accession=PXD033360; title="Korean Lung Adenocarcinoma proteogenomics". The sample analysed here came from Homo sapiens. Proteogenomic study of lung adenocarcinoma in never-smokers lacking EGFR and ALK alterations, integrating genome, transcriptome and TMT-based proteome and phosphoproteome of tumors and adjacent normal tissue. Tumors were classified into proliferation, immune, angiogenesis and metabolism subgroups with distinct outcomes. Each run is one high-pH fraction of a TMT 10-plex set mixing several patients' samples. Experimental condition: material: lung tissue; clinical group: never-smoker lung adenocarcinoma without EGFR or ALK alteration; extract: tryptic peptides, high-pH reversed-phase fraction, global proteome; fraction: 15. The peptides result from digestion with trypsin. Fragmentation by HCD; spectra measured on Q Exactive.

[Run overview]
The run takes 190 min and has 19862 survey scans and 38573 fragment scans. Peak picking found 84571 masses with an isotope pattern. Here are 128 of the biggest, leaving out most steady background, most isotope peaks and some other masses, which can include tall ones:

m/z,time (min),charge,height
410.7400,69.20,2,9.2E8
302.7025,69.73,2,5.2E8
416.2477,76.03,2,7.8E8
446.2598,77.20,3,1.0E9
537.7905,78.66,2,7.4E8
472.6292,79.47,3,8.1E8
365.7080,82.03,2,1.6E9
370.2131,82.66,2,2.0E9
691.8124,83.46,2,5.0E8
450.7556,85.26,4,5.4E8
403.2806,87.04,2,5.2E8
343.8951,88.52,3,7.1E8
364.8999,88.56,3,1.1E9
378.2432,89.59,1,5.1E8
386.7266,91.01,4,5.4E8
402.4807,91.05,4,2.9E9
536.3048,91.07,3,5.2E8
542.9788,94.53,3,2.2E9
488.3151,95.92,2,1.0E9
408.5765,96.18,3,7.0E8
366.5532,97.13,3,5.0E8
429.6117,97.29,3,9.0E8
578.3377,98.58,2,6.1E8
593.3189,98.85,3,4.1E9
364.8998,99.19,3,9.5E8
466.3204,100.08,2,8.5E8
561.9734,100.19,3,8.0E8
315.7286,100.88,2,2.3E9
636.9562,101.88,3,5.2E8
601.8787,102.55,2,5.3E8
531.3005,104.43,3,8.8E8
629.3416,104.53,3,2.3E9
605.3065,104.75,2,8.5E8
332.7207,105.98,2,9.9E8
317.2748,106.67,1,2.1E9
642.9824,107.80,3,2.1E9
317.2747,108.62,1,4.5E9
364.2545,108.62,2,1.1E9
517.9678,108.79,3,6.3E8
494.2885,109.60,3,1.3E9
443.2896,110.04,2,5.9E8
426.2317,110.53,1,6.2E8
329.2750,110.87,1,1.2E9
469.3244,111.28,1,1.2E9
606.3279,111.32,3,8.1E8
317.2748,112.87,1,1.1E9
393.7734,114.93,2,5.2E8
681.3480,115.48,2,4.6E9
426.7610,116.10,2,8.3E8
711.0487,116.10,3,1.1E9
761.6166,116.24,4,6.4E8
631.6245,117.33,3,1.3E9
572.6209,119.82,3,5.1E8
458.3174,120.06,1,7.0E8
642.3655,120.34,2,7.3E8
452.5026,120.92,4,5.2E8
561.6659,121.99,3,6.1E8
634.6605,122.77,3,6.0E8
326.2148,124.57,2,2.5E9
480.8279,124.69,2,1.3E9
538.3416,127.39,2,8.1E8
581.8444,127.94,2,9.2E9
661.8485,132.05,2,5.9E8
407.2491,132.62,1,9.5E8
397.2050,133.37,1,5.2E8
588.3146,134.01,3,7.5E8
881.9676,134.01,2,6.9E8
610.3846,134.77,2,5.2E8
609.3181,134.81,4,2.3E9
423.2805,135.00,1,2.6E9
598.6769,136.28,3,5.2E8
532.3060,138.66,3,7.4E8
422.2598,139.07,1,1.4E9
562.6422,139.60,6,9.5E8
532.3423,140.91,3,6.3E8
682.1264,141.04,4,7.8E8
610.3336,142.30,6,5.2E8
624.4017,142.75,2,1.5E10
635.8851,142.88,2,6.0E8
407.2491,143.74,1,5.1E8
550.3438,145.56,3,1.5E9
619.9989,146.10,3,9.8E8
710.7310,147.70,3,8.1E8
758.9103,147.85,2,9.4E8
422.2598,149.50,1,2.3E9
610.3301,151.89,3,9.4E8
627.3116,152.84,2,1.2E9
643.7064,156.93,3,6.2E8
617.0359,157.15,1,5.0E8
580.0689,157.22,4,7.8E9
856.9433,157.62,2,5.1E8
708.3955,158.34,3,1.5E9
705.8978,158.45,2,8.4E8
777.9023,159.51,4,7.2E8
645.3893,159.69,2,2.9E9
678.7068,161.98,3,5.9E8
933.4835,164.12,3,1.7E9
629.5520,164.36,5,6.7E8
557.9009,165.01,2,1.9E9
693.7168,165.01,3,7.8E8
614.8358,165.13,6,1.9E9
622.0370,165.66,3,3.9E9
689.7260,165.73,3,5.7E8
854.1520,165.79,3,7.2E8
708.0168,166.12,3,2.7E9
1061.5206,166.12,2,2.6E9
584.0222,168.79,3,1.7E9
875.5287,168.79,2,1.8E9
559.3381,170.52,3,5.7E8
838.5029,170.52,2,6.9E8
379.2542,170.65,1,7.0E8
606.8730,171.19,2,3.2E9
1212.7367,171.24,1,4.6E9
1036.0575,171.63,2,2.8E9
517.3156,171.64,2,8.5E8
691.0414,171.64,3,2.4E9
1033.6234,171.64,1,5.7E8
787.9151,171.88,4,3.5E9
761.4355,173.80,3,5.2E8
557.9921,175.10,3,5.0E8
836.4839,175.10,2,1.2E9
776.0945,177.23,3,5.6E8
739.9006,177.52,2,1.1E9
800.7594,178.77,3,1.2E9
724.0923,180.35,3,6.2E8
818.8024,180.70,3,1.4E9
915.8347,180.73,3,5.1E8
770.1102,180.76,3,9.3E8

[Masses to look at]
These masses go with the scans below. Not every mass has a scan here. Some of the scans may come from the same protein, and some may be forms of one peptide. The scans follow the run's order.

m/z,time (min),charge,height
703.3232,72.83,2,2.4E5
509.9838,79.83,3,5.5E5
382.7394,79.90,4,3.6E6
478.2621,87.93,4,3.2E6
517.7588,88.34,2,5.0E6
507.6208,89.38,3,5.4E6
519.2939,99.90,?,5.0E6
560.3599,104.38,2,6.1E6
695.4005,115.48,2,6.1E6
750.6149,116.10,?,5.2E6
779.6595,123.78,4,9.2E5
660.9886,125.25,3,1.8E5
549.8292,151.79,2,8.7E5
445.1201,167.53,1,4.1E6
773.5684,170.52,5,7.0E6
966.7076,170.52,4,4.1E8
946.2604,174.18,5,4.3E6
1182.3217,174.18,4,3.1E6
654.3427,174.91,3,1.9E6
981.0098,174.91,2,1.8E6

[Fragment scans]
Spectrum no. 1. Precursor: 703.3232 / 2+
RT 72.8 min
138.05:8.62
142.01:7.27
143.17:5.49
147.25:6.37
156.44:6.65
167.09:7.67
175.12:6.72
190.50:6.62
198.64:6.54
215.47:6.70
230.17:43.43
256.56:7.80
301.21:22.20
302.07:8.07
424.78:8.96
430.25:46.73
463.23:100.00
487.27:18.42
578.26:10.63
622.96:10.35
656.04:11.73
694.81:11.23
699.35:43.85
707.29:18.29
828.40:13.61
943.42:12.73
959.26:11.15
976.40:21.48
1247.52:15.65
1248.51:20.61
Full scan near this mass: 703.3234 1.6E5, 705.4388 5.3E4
Assigned peaks:
175.12 y1+
463.23 y4+
578.26 y5+
707.29 y6+
976.40 y9+
301.21 b1+
430.25 b2+
487.27 b3+
699.35 b5+
828.40 b6+
943.42 b7+
694.81 prec-NH3++
230.17 tag ion
Rank 1: [TMT6plex]-AEGPDEDSSNR
Match confidence: 99%
Next best: none in contention

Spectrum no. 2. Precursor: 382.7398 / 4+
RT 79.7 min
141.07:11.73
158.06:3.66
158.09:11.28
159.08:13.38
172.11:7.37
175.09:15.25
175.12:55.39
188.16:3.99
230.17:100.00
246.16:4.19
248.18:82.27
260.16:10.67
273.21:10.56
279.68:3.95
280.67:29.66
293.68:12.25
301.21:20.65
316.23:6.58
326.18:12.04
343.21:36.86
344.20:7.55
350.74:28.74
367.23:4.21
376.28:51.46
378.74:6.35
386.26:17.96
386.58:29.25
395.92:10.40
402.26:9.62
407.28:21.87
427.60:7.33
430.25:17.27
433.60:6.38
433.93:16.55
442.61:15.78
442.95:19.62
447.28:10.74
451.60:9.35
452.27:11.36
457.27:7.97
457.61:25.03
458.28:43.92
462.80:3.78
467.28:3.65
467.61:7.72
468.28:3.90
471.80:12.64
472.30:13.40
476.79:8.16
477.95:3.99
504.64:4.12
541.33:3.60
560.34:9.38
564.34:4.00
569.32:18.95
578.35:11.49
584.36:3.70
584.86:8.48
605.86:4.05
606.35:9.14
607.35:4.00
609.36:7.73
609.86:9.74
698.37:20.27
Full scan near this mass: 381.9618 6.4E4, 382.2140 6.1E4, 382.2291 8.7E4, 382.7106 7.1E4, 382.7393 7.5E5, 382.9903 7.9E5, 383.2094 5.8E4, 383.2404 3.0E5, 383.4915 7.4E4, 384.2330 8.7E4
Assigned peaks:
175.12 y1+
246.16 y2+
343.21 y3+
172.11 y3++
350.74 y4++
407.28 y5++
471.80 y6++
301.21 b1+
430.25 b2+
293.68 b3++
395.92 b6+++
158.09 y1-NH3+
326.18 y3-NH3+
462.80 y6-H2O++
605.86 y8-NH3++
569.32 b3-NH3+
698.37 b4-NH3+
584.86 b6-NH3++
273.21 a1+
402.26 a2+
230.17 tag ion
472.30 y6++ M+1
Rank 1: [TMT6plex]-AERELK[TMT6plex]PAR
Match confidence: 99%
Next best: none in contention

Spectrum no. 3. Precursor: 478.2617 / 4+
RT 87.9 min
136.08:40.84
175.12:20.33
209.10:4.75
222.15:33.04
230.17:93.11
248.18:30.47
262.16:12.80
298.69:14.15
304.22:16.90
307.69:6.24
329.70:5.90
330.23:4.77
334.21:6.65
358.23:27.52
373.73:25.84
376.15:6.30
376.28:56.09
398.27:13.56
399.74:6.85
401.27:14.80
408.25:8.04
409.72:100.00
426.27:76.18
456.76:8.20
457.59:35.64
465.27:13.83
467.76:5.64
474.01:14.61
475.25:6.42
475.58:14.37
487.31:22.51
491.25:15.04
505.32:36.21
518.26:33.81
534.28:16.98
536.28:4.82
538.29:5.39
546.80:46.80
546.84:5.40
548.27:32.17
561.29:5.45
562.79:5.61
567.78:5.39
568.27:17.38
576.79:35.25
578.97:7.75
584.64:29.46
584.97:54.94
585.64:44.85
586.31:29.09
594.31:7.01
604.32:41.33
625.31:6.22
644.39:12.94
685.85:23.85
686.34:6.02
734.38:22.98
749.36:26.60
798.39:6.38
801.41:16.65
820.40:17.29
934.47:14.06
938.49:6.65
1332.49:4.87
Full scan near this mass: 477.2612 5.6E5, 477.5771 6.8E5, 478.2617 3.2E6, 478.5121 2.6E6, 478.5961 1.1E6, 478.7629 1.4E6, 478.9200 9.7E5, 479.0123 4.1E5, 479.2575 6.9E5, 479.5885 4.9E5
Assigned peaks:
376.28 y1+
505.32 y2+
408.25 y5++
465.27 y6++
546.80 y7++
604.32 y8++
685.85 y9++
734.38 y10++
222.15 b2++
409.72 b5++
491.25 b6++
548.27 b7++
576.79 b8++
625.31 b9++
487.31 y2-H2O+
644.39 y3-NH3+
399.74 y5-NH3++
456.76 y6-NH3++
538.29 y7-NH3++
426.27 b2-NH3+
262.16 b3-NH3++
801.41 b5-NH3+
567.78 b8-H2O++
568.27 b8-NH3++
474.01 prec-NH3++++
376.15 PYD internal
136.08 immonium Y
230.17 tag ion
Rank 1: [TMT6plex]-GRPYDYNGPREK[TMT6plex]
Match confidence: 99%
Next best: none in contention

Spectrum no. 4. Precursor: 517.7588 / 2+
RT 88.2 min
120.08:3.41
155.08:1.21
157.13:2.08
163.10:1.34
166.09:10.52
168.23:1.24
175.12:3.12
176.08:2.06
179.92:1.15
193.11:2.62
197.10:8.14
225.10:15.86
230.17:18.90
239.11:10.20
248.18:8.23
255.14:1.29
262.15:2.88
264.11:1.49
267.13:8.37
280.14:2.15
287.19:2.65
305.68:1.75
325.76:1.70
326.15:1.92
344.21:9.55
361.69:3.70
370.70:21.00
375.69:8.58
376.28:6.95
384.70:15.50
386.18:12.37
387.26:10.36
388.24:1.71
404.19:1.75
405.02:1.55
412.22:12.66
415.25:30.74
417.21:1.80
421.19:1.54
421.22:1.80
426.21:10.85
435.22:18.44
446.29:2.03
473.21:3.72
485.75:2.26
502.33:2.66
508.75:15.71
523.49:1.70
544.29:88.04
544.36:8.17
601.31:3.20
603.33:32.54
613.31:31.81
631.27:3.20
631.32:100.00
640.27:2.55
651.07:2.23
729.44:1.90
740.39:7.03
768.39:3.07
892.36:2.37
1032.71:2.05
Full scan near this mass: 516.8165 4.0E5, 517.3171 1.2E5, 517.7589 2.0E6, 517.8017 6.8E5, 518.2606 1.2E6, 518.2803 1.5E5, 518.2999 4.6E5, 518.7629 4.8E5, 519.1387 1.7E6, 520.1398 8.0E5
Assigned peaks:
166.09 y1+
267.13 y2+
404.19 y3+
287.19 b1+
344.21 b2+
415.25 b3+
544.29 b4+
631.32 b5+
768.39 b6+
384.70 b6++
435.22 b7++
386.18 y3-H2O+
473.21 y4-H2O+
613.31 b5-H2O+
375.69 b6-H2O++
426.21 b7-H2O++
387.26 a3+
603.33 a5+
740.39 a6+
508.75 prec-H2O++
197.10 SH-CO internal
225.10 SH internal
239.11 HT internal
326.15 SHT internal
120.08 immonium F
230.17 tag ion
Rank 1: [TMT6plex]-GGAESHTF
Match confidence: 99%
Next best: none in contention

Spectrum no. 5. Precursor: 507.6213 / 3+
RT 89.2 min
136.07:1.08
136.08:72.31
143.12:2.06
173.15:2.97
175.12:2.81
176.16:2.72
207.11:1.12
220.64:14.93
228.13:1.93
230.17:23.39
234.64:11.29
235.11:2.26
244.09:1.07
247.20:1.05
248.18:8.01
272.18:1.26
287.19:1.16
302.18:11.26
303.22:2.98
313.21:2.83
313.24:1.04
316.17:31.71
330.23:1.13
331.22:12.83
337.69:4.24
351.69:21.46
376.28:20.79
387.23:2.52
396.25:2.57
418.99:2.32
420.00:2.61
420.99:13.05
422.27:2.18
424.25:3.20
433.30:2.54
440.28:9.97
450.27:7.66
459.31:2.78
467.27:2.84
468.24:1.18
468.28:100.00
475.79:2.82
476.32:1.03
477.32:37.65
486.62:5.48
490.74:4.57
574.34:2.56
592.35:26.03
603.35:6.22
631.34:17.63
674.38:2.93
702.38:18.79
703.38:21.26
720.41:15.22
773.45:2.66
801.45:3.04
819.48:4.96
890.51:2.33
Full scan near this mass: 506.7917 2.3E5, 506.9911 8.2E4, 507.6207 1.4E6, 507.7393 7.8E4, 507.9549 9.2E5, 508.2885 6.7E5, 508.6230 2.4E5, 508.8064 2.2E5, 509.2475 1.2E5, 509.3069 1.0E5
Assigned peaks:
376.28 y1+
477.32 y2+
592.35 y3+
720.41 y4+
819.48 y5+
890.51 y6+
331.22 b1+
468.28 b2+
234.64 b2++
631.34 b3+
316.17 b3++
702.38 b4+
351.69 b4++
801.45 b5+
459.31 y2-H2O+
574.34 y3-H2O+
703.38 y4-NH3+
450.27 b2-H2O+
303.22 a1+
440.28 a2+
603.35 a3+
674.38 a4+
773.45 a5+
207.11 YA-CO internal
228.13 VQ internal
235.11 YA internal
244.09 QD internal
136.08 immonium Y
230.17 tag ion
Rank 1: [TMT6plex]-THYAVQDTK[TMT6plex]
Match confidence: 99%
Next best: none in contention

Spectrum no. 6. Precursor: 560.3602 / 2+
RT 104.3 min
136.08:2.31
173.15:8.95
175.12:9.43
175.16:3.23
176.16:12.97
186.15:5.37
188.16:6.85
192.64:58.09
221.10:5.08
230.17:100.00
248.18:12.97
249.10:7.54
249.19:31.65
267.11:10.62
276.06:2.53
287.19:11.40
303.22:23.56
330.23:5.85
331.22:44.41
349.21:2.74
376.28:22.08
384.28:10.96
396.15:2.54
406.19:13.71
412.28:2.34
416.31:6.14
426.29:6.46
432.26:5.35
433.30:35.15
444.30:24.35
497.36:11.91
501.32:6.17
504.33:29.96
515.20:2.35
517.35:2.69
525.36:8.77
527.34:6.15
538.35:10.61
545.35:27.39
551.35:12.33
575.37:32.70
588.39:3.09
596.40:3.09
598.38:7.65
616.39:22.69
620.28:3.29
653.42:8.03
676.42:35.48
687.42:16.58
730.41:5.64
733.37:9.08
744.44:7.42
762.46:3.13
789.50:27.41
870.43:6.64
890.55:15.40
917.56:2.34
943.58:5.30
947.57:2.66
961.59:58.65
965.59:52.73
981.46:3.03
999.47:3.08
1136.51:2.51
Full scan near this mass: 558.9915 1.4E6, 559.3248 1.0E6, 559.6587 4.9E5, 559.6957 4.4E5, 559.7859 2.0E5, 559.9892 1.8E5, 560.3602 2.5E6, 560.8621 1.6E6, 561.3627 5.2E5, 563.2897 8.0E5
Assigned peaks:
376.28 y1+
433.30 y2+
504.33 y3+
575.37 y4+
676.42 y5+
789.50 y6+
331.22 b1+
444.30 b2+
545.35 b3+
616.39 b4+
687.42 b5+
744.44 b6+
426.29 b2-H2O+
527.34 b3-H2O+
598.38 b4-H2O+
303.22 a1+
416.31 a2+
517.35 a3+
588.39 a4+
551.35 prec-H2O++
230.17 tag ion
Rank 1: [TMT6plex]-TLTAAGK[TMT6plex]
Match confidence: 99%
Next best: none in contention

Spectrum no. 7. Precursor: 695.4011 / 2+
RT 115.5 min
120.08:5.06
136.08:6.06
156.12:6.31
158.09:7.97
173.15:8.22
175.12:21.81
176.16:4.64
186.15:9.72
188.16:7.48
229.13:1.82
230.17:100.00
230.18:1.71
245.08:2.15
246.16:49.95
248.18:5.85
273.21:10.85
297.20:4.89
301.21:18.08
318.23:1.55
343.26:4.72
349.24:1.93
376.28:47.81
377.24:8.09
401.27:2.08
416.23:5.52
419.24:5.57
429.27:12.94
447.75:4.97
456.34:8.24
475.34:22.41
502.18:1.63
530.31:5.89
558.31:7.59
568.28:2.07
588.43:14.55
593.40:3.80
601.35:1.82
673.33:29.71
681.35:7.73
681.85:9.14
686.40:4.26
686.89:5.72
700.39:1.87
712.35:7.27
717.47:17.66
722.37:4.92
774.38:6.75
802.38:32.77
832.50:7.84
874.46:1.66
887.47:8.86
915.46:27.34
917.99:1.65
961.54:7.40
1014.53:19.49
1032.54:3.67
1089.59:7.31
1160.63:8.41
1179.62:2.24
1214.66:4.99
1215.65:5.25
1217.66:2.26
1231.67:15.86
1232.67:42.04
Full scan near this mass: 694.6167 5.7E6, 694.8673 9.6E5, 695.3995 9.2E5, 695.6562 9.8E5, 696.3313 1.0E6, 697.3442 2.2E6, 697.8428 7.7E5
Assigned peaks:
376.28 y1+
475.34 y2+
588.43 y3+
717.47 y4+
832.50 y5+
961.54 y6+
1089.59 y7+
301.21 b1+
429.27 b2+
558.31 b3+
673.33 b4+
802.38 b5+
915.46 b6+
1014.53 b7+
273.21 a1+
401.27 a2+
530.31 a3+
774.38 a5+
887.47 a6+
686.40 prec-H2O++
686.89 prec-NH3++
245.08 ED internal
502.18 QEDE internal
230.17 tag ion
Rank 1: [TMT6plex]-AQEDELVK[TMT6plex]
Match confidence: 99%
Next best: none in contention

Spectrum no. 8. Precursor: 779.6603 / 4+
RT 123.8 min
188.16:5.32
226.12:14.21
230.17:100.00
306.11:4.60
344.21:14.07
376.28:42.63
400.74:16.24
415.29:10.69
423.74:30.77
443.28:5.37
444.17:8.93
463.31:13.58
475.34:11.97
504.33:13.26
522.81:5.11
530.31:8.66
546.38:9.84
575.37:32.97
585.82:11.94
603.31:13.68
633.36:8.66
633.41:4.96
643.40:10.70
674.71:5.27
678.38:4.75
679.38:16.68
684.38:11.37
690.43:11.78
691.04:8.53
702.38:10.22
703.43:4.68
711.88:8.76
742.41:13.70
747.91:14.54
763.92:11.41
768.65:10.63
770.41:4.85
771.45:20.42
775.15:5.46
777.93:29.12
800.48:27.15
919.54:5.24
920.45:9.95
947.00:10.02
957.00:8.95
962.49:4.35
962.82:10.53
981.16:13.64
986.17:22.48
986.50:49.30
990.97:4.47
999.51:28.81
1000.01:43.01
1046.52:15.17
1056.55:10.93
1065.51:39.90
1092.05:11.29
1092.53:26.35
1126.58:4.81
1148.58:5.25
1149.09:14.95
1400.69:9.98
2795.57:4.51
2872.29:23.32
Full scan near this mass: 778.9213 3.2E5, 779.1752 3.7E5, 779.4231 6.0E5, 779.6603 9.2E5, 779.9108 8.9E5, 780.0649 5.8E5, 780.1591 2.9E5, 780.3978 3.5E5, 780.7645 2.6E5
Assigned peaks:
376.28 y1+
463.31 y2+
679.38 y4+
1065.51 y7+
711.88 y8++
957.00 y12++
344.21 b1+
443.28 b2+
603.31 b3+
702.38 b4+
1046.52 b7+
684.38 b4-H2O+
415.29 a2+
775.15 prec-NH3++++
230.17 tag ion
Rank 1: [TMT6plex]-NVC[Carbamidomethyl]VQTDRETFLK[TMT6plex]PC[Carbamidomethyl]ESESK[TMT6plex] at M+1
Match confidence: 99%
Next best: none in contention

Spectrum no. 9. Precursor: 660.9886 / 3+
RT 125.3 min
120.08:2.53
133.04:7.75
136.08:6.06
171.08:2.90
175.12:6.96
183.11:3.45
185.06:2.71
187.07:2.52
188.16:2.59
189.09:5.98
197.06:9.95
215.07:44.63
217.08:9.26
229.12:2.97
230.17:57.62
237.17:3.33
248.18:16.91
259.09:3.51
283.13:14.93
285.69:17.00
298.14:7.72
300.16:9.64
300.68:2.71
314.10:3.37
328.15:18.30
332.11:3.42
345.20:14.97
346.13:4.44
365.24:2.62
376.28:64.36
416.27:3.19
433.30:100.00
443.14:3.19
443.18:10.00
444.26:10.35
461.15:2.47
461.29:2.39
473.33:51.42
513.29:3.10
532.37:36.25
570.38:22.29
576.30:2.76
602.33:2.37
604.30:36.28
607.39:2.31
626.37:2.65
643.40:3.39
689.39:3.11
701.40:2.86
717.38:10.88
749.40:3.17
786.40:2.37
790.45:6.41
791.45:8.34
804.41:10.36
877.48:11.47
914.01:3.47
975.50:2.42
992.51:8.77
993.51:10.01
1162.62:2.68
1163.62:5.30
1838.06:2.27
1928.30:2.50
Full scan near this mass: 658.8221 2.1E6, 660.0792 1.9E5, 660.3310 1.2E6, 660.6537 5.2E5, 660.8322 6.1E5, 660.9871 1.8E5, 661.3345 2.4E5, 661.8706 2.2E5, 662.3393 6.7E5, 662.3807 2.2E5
Assigned peaks:
376.28 y1+
473.33 y2+
237.17 y2++
570.38 y3+
285.69 y3++
345.20 b1+
444.26 b2+
604.30 b3+
717.38 b4+
804.41 b5+
786.40 b5-H2O+
416.27 a2+
576.30 a3+
689.39 a4+
314.10 TDD-H2O internal
332.11 TDD internal
133.04 immonium C(cam)
230.17 tag ion
Rank 1: [TMT6plex]-DVC[Carbamidomethyl]ISTDDDC[Carbamidomethyl]PPK[TMT6plex] at M+1
Match confidence: 99%
Next best: none in contention

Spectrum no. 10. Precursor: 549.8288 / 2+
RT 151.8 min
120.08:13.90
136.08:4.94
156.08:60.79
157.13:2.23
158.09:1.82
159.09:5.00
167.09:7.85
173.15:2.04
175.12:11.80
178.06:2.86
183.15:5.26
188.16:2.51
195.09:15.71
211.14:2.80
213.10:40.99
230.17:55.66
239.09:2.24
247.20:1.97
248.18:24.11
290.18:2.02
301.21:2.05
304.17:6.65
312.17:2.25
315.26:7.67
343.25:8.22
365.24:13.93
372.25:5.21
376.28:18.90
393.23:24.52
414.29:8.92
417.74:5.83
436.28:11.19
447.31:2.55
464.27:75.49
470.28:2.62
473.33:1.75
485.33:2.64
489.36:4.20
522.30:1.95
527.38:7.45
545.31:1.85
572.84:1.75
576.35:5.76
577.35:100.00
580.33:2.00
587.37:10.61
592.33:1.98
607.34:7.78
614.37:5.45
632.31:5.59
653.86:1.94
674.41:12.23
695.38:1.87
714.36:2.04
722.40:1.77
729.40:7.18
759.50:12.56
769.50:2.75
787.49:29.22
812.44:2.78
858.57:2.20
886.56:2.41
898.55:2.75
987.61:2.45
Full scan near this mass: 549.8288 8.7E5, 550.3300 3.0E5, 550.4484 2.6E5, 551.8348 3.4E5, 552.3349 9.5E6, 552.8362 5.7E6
Assigned peaks:
156.08 y1+
213.10 y2+
312.17 y3+
522.30 y5+
393.23 b1+
464.27 b2+
577.35 b3+
674.41 b4+
787.49 b5+
886.56 b6+
195.09 y2-H2O+
365.24 a1+
436.28 a2+
759.50 a5+
858.57 a6+
183.15 LP-CO internal
211.14 LP internal
136.08 immonium Y
230.17 tag ion
Rank 1: [TMT6plex]-YALPLVGH
Match confidence: 99%
Next best: none in contention

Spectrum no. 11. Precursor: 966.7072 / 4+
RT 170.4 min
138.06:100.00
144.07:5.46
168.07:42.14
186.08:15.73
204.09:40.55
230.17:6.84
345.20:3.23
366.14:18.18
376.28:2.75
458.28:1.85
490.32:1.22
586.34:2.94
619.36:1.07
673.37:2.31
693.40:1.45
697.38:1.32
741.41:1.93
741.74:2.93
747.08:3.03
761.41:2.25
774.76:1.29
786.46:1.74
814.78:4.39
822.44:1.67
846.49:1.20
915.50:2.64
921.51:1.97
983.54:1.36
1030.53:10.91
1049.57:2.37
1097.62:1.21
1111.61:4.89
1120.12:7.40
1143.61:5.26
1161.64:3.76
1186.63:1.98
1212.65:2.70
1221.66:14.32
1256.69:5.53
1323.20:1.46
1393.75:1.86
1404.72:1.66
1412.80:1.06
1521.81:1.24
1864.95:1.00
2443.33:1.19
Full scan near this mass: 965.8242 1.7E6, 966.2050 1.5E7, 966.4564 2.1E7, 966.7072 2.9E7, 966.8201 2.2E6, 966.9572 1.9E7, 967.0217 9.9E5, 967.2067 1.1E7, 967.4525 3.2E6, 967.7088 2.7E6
Assigned peaks:
376.28 y1+
490.32 y2+
619.36 y3+
846.49 y5+
983.54 y6+
345.20 b1+
458.28 b2+
586.34 b3+
673.37 b4+
786.46 b5+
915.50 b6+
1030.53 b7+
1143.61 b8+
1256.69 b9+
1393.75 b10+
697.38 b10++
1521.81 b11+
761.41 b11++
138.06 oxonium HexNAc fragment
144.07 oxonium HexNAc fragment
168.07 oxonium HexNAc-2H2O
186.08 oxonium HexNAc-H2O
204.09 oxonium HexNAc
366.14 oxonium HexHexNAc
747.08 Y0+++
814.78 Y1+++
1120.12 Y0++
1221.66 Y1++
1323.20 Y2++
230.17 tag ion
Rank 1: [TMT6plex]-DLQSLEDILHQVEN[Glycan:HexNAc4Hex5]K[TMT6plex] at M+2
Match confidence: 90%
Next best: none in contention

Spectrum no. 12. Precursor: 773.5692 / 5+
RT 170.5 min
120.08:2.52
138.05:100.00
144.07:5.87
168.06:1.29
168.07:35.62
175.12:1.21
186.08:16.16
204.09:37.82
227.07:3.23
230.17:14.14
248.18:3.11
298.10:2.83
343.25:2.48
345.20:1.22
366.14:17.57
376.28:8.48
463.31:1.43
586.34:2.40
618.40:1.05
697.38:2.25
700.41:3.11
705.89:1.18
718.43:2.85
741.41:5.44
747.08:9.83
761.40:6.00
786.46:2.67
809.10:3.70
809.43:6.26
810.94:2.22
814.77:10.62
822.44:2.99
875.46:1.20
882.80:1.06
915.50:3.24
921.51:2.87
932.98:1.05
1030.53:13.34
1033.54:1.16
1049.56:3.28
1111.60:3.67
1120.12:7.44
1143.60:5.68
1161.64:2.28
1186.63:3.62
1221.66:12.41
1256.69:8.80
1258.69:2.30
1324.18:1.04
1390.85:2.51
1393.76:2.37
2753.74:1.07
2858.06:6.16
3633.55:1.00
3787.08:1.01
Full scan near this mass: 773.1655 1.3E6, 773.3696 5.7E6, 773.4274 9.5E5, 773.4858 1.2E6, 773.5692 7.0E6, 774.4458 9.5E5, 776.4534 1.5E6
Assigned peaks:
376.28 y1+
718.43 y4+
345.20 b1+
586.34 b3+
786.46 b5+
915.50 b6+
1030.53 b7+
1143.60 b8+
1256.69 b9+
1393.76 b10+
697.38 b10++
761.40 b11++
810.94 b12++
875.46 b13++
700.41 y4-H2O+
138.05 oxonium HexNAc fragment
144.07 oxonium HexNAc fragment
168.07 oxonium HexNAc-2H2O
186.08 oxonium HexNAc-H2O
204.09 oxonium HexNAc
366.14 oxonium HexHexNAc
747.08 Y0+++
814.77 Y1+++
1120.12 Y0++
1221.66 Y1++
230.17 tag ion
Rank 1: [TMT6plex]-DLQSLEDILHQVEN[Glycan:HexNAc4Hex5]K[TMT6plex] at M+2
Match confidence: 90%
Next best: none in contention

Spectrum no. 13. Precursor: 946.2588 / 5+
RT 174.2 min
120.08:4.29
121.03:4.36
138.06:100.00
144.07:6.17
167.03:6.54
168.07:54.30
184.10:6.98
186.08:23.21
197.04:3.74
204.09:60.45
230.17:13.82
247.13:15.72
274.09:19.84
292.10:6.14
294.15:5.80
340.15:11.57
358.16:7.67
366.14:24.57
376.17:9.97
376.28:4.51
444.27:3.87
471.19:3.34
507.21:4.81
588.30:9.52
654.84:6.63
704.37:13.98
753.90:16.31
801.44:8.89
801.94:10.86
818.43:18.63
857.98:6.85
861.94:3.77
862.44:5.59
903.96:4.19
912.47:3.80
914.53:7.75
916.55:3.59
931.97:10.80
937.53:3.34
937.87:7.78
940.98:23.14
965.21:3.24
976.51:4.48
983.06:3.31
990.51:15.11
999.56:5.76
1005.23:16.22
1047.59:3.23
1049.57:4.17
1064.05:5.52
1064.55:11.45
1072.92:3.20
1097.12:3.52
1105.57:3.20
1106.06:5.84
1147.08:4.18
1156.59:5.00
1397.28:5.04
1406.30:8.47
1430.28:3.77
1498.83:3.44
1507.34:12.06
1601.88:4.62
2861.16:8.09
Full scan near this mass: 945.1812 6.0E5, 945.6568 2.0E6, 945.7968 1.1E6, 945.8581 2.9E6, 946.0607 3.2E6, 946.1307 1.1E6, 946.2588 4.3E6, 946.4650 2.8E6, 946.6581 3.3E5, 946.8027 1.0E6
Assigned peaks:
376.28 y1+
444.27 b2+
916.55 b4+
1601.88 b10+
801.44 b10++
857.98 b11++
914.53 b12++
983.06 b13++
138.06 oxonium HexNAc fragment
144.07 oxonium HexNAc fragment
168.07 oxonium HexNAc-2H2O
186.08 oxonium HexNAc-H2O
204.09 oxonium HexNAc
366.14 oxonium HexHexNAc
937.53 Y0+++
1005.23 Y1+++
1072.92 Y2+++
1507.34 Y1++
340.15 LED-H2O internal
358.16 LED internal
230.17 tag ion
801.94 b10++ M+1
937.87 Y0+++ M+1
Rank 1: [TMT6plex]-VDK[TMT6plex]DLQSLEDILHQVENK[TMT6plex] carrying about 1915 Da of N-glycan of unsettled composition, taking the precursor as the M+2 isotope peak
Match confidence: 90%
Next best: none in contention

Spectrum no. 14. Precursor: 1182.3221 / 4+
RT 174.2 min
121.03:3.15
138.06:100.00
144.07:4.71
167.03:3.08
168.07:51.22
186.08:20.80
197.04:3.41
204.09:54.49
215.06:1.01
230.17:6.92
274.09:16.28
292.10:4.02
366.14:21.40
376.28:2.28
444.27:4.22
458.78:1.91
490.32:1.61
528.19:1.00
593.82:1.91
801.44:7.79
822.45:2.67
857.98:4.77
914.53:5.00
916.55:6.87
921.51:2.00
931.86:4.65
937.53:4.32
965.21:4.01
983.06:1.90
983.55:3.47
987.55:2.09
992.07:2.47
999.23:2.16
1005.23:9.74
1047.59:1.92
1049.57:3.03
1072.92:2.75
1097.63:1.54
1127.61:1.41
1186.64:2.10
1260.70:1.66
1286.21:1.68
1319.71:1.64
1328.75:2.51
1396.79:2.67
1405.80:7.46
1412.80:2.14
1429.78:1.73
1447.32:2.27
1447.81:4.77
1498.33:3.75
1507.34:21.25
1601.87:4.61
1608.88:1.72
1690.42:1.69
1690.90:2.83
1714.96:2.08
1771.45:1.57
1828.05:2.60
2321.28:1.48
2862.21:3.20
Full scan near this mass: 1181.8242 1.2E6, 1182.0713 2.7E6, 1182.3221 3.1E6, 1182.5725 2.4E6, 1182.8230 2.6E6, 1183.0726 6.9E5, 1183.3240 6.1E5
Assigned peaks:
376.28 y1+
490.32 y2+
983.55 y6+
444.27 b2+
916.55 b4+
458.78 b4++
1601.87 b10+
801.44 b10++
1714.96 b11+
857.98 b11++
1828.05 b12+
914.53 b12++
983.06 b13++
2321.28 b16+
138.06 oxonium HexNAc fragment
144.07 oxonium HexNAc fragment
168.07 oxonium HexNAc-2H2O
186.08 oxonium HexNAc-H2O
204.09 oxonium HexNAc
274.09 oxonium NeuAc-H2O
292.10 oxonium NeuAc
366.14 oxonium HexHexNAc
528.19 oxonium Hex2HexNAc
937.53 Y0+++
1005.23 Y1+++
1072.92 Y2+++
1405.80 Y0++
1507.34 Y1++
1608.88 Y2++
230.17 tag ion
Rank 1: [TMT6plex]-VDK[TMT6plex]DLQSLEDILHQVEN[Glycan:HexNAc4Hex5NeuAc1]K[TMT6plex] at M+2
Match confidence: 90%
Next best: none in contention

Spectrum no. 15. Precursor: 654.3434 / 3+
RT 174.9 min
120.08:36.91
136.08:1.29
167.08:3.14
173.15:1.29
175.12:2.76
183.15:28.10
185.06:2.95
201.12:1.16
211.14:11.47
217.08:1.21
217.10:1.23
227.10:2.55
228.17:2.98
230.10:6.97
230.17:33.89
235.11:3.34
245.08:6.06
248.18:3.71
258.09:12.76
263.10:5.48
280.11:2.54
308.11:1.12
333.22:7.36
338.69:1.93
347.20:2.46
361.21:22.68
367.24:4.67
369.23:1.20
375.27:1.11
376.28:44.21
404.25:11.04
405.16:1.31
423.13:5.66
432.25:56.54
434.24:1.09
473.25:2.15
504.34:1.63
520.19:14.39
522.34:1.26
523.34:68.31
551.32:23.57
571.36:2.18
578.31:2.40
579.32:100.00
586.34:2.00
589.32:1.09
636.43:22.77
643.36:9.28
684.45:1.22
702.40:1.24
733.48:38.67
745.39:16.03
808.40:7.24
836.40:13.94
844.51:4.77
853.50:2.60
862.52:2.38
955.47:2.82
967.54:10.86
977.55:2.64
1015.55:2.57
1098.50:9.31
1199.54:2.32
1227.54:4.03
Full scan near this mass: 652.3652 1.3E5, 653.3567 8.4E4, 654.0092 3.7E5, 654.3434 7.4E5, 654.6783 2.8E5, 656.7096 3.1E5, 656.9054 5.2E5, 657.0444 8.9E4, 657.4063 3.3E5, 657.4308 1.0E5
Assigned peaks:
376.28 y1+
523.34 y2+
636.43 y3+
733.48 y4+
367.24 y4++
862.52 y5+
977.55 y6+
361.21 b1+
432.25 b2+
579.32 b3+
836.40 b5+
1098.50 b7+
1227.54 b8+
844.51 y5-H2O+
333.22 a1+
404.25 a2+
551.32 a3+
808.40 a5+
1199.54 a8+
183.15 PL-CO internal
211.14 PL internal
217.08 DE-CO internal
227.10 EP internal
230.10 PC[Carbamidomethyl]-CO internal
235.11 FD-CO internal
245.08 DE internal
258.09 PC[Carbamidomethyl] internal
263.10 FD internal
280.11 C[Carbamidomethyl]F-CO internal
308.11 C[Carbamidomethyl]F internal
405.16 FPC[Carbamidomethyl] internal
423.13 C[Carbamidomethyl]FD internal
520.19 PC[Carbamidomethyl]FD internal
120.08 immonium F
230.17 tag ion
Rank 1: [TMT6plex]-MAFPC[Carbamidomethyl]FDEPLFK[TMT6plex] at M+1
Match confidence: 99%
Next best: none in contention

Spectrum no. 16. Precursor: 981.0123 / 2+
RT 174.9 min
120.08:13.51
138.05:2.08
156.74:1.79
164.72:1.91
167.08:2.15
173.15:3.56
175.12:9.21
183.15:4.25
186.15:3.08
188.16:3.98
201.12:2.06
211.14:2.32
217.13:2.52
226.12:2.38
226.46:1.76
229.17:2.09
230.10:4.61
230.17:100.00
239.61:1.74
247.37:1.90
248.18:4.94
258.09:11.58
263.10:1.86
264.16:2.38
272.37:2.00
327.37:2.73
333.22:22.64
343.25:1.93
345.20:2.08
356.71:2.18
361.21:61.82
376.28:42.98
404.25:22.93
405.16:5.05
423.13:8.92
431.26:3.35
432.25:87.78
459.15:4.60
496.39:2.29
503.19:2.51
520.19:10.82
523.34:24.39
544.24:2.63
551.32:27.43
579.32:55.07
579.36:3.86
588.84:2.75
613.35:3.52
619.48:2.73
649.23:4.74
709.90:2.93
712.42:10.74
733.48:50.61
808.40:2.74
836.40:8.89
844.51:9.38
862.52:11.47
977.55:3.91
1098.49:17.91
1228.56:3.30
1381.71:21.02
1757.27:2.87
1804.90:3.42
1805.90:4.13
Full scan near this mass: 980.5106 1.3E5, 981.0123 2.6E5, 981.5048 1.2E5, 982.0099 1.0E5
Assigned peaks:
376.28 y1+
523.34 y2+
733.48 y4+
862.52 y5+
977.55 y6+
1381.71 y9+
361.21 b1+
432.25 b2+
579.32 b3+
836.40 b5+
1098.49 b7+
844.51 y5-H2O+
333.22 a1+
404.25 a2+
551.32 a3+
808.40 a5+
183.15 PL-CO internal
211.14 PL internal
230.10 PC[Carbamidomethyl]-CO internal
258.09 PC[Carbamidomethyl] internal
405.16 FPC[Carbamidomethyl] internal
423.13 C[Carbamidomethyl]FD internal
520.19 PC[Carbamidomethyl]FD internal
649.23 PC[Carbamidomethyl]FDE internal
120.08 immonium F
230.17 tag ion
Rank 1: [TMT6plex]-MAFPC[Carbamidomethyl]FDEPLFK[TMT6plex] at M+1
Match confidence: 99%
Next best: none in contention

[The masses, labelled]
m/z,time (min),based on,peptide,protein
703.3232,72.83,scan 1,[TMT6plex]-AEGPDEDSSNR,PDIA4
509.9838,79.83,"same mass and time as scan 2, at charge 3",[TMT6plex]-AERELK[TMT6plex]PAR,ATP5F1C
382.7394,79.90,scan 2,[TMT6plex]-AERELK[TMT6plex]PAR,ATP5F1C
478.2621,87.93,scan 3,[TMT6plex]-GRPYDYNGPREK[TMT6plex],PDIA4
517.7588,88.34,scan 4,[TMT6plex]-GGAESHTF,CRIP1
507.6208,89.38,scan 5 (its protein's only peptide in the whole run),[TMT6plex]-THYAVQDTK[TMT6plex],ATP11A (rests on one peptide)
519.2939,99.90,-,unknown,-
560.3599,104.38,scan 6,[TMT6plex]-TLTAAGK[TMT6plex],ATP5F1C
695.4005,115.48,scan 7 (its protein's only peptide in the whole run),[TMT6plex]-AQEDELVK[TMT6plex],FMN1 (rests on one peptide)
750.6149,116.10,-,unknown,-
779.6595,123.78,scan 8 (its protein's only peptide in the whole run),[TMT6plex]-NVC[Carbamidomethyl]VQTDRETFLK[TMT6plex]PC[Carbamidomethyl]ESESK[TMT6plex] at M+1,FMN1 (rests on one peptide)
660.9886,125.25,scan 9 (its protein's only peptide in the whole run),[TMT6plex]-DVC[Carbamidomethyl]ISTDDDC[Carbamidomethyl]PPK[TMT6plex] at M+1,FMN1 (rests on one peptide)
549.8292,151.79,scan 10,[TMT6plex]-YALPLVGH,PDIA4
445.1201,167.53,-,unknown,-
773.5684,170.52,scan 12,[TMT6plex]-DLQSLEDILHQVEN[Glycan:HexNAc4Hex5]K[TMT6plex] at M+2,FGG
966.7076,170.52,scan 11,[TMT6plex]-DLQSLEDILHQVEN[Glycan:HexNAc4Hex5]K[TMT6plex] at M+2,FGG
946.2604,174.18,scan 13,"[TMT6plex]-VDK[TMT6plex]DLQSLEDILHQVENK[TMT6plex], glycosylated (about 1915 Da of glycan, composition uncertain), taking the precursor as the M+2 isotope peak",FGG
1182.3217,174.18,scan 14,[TMT6plex]-VDK[TMT6plex]DLQSLEDILHQVEN[Glycan:HexNAc4Hex5NeuAc1]K[TMT6plex] at M+2,FGG
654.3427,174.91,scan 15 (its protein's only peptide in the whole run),[TMT6plex]-MAFPC[Carbamidomethyl]FDEPLFK[TMT6plex] at M+1,ERAP2 (rests on one peptide)
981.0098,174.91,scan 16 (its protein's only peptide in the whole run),[TMT6plex]-MAFPC[Carbamidomethyl]FDEPLFK[TMT6plex] at M+1,ERAP2 (rests on one peptide)

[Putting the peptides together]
- Scans 1, 3 and 10: 3 peptides of Protein disulfide-isomerase A4 (PDIA4, P13667). These scans cover residues 24-34, 261-272 and 392-399 of its 645 residues.
- Scans 2 and 6: 2 peptides of ATP synthase F(1) complex subunit gamma, mitochondrial (ATP5F1C, P36542). These scans cover residues 59-67 and 120-126 of its 298 residues.
- Scans 7, 8 and 9: 3 peptides of Formin-1 (FMN1, Q68DA7). These scans cover residues 786-798, 802-821 and 1098-1105 of its 1419 residues.
- Scans 11, 12, 13 and 14: 2 peptides of Fibrinogen gamma chain (FGG, P02679). These scans cover residues 62-79 of its 453 residues.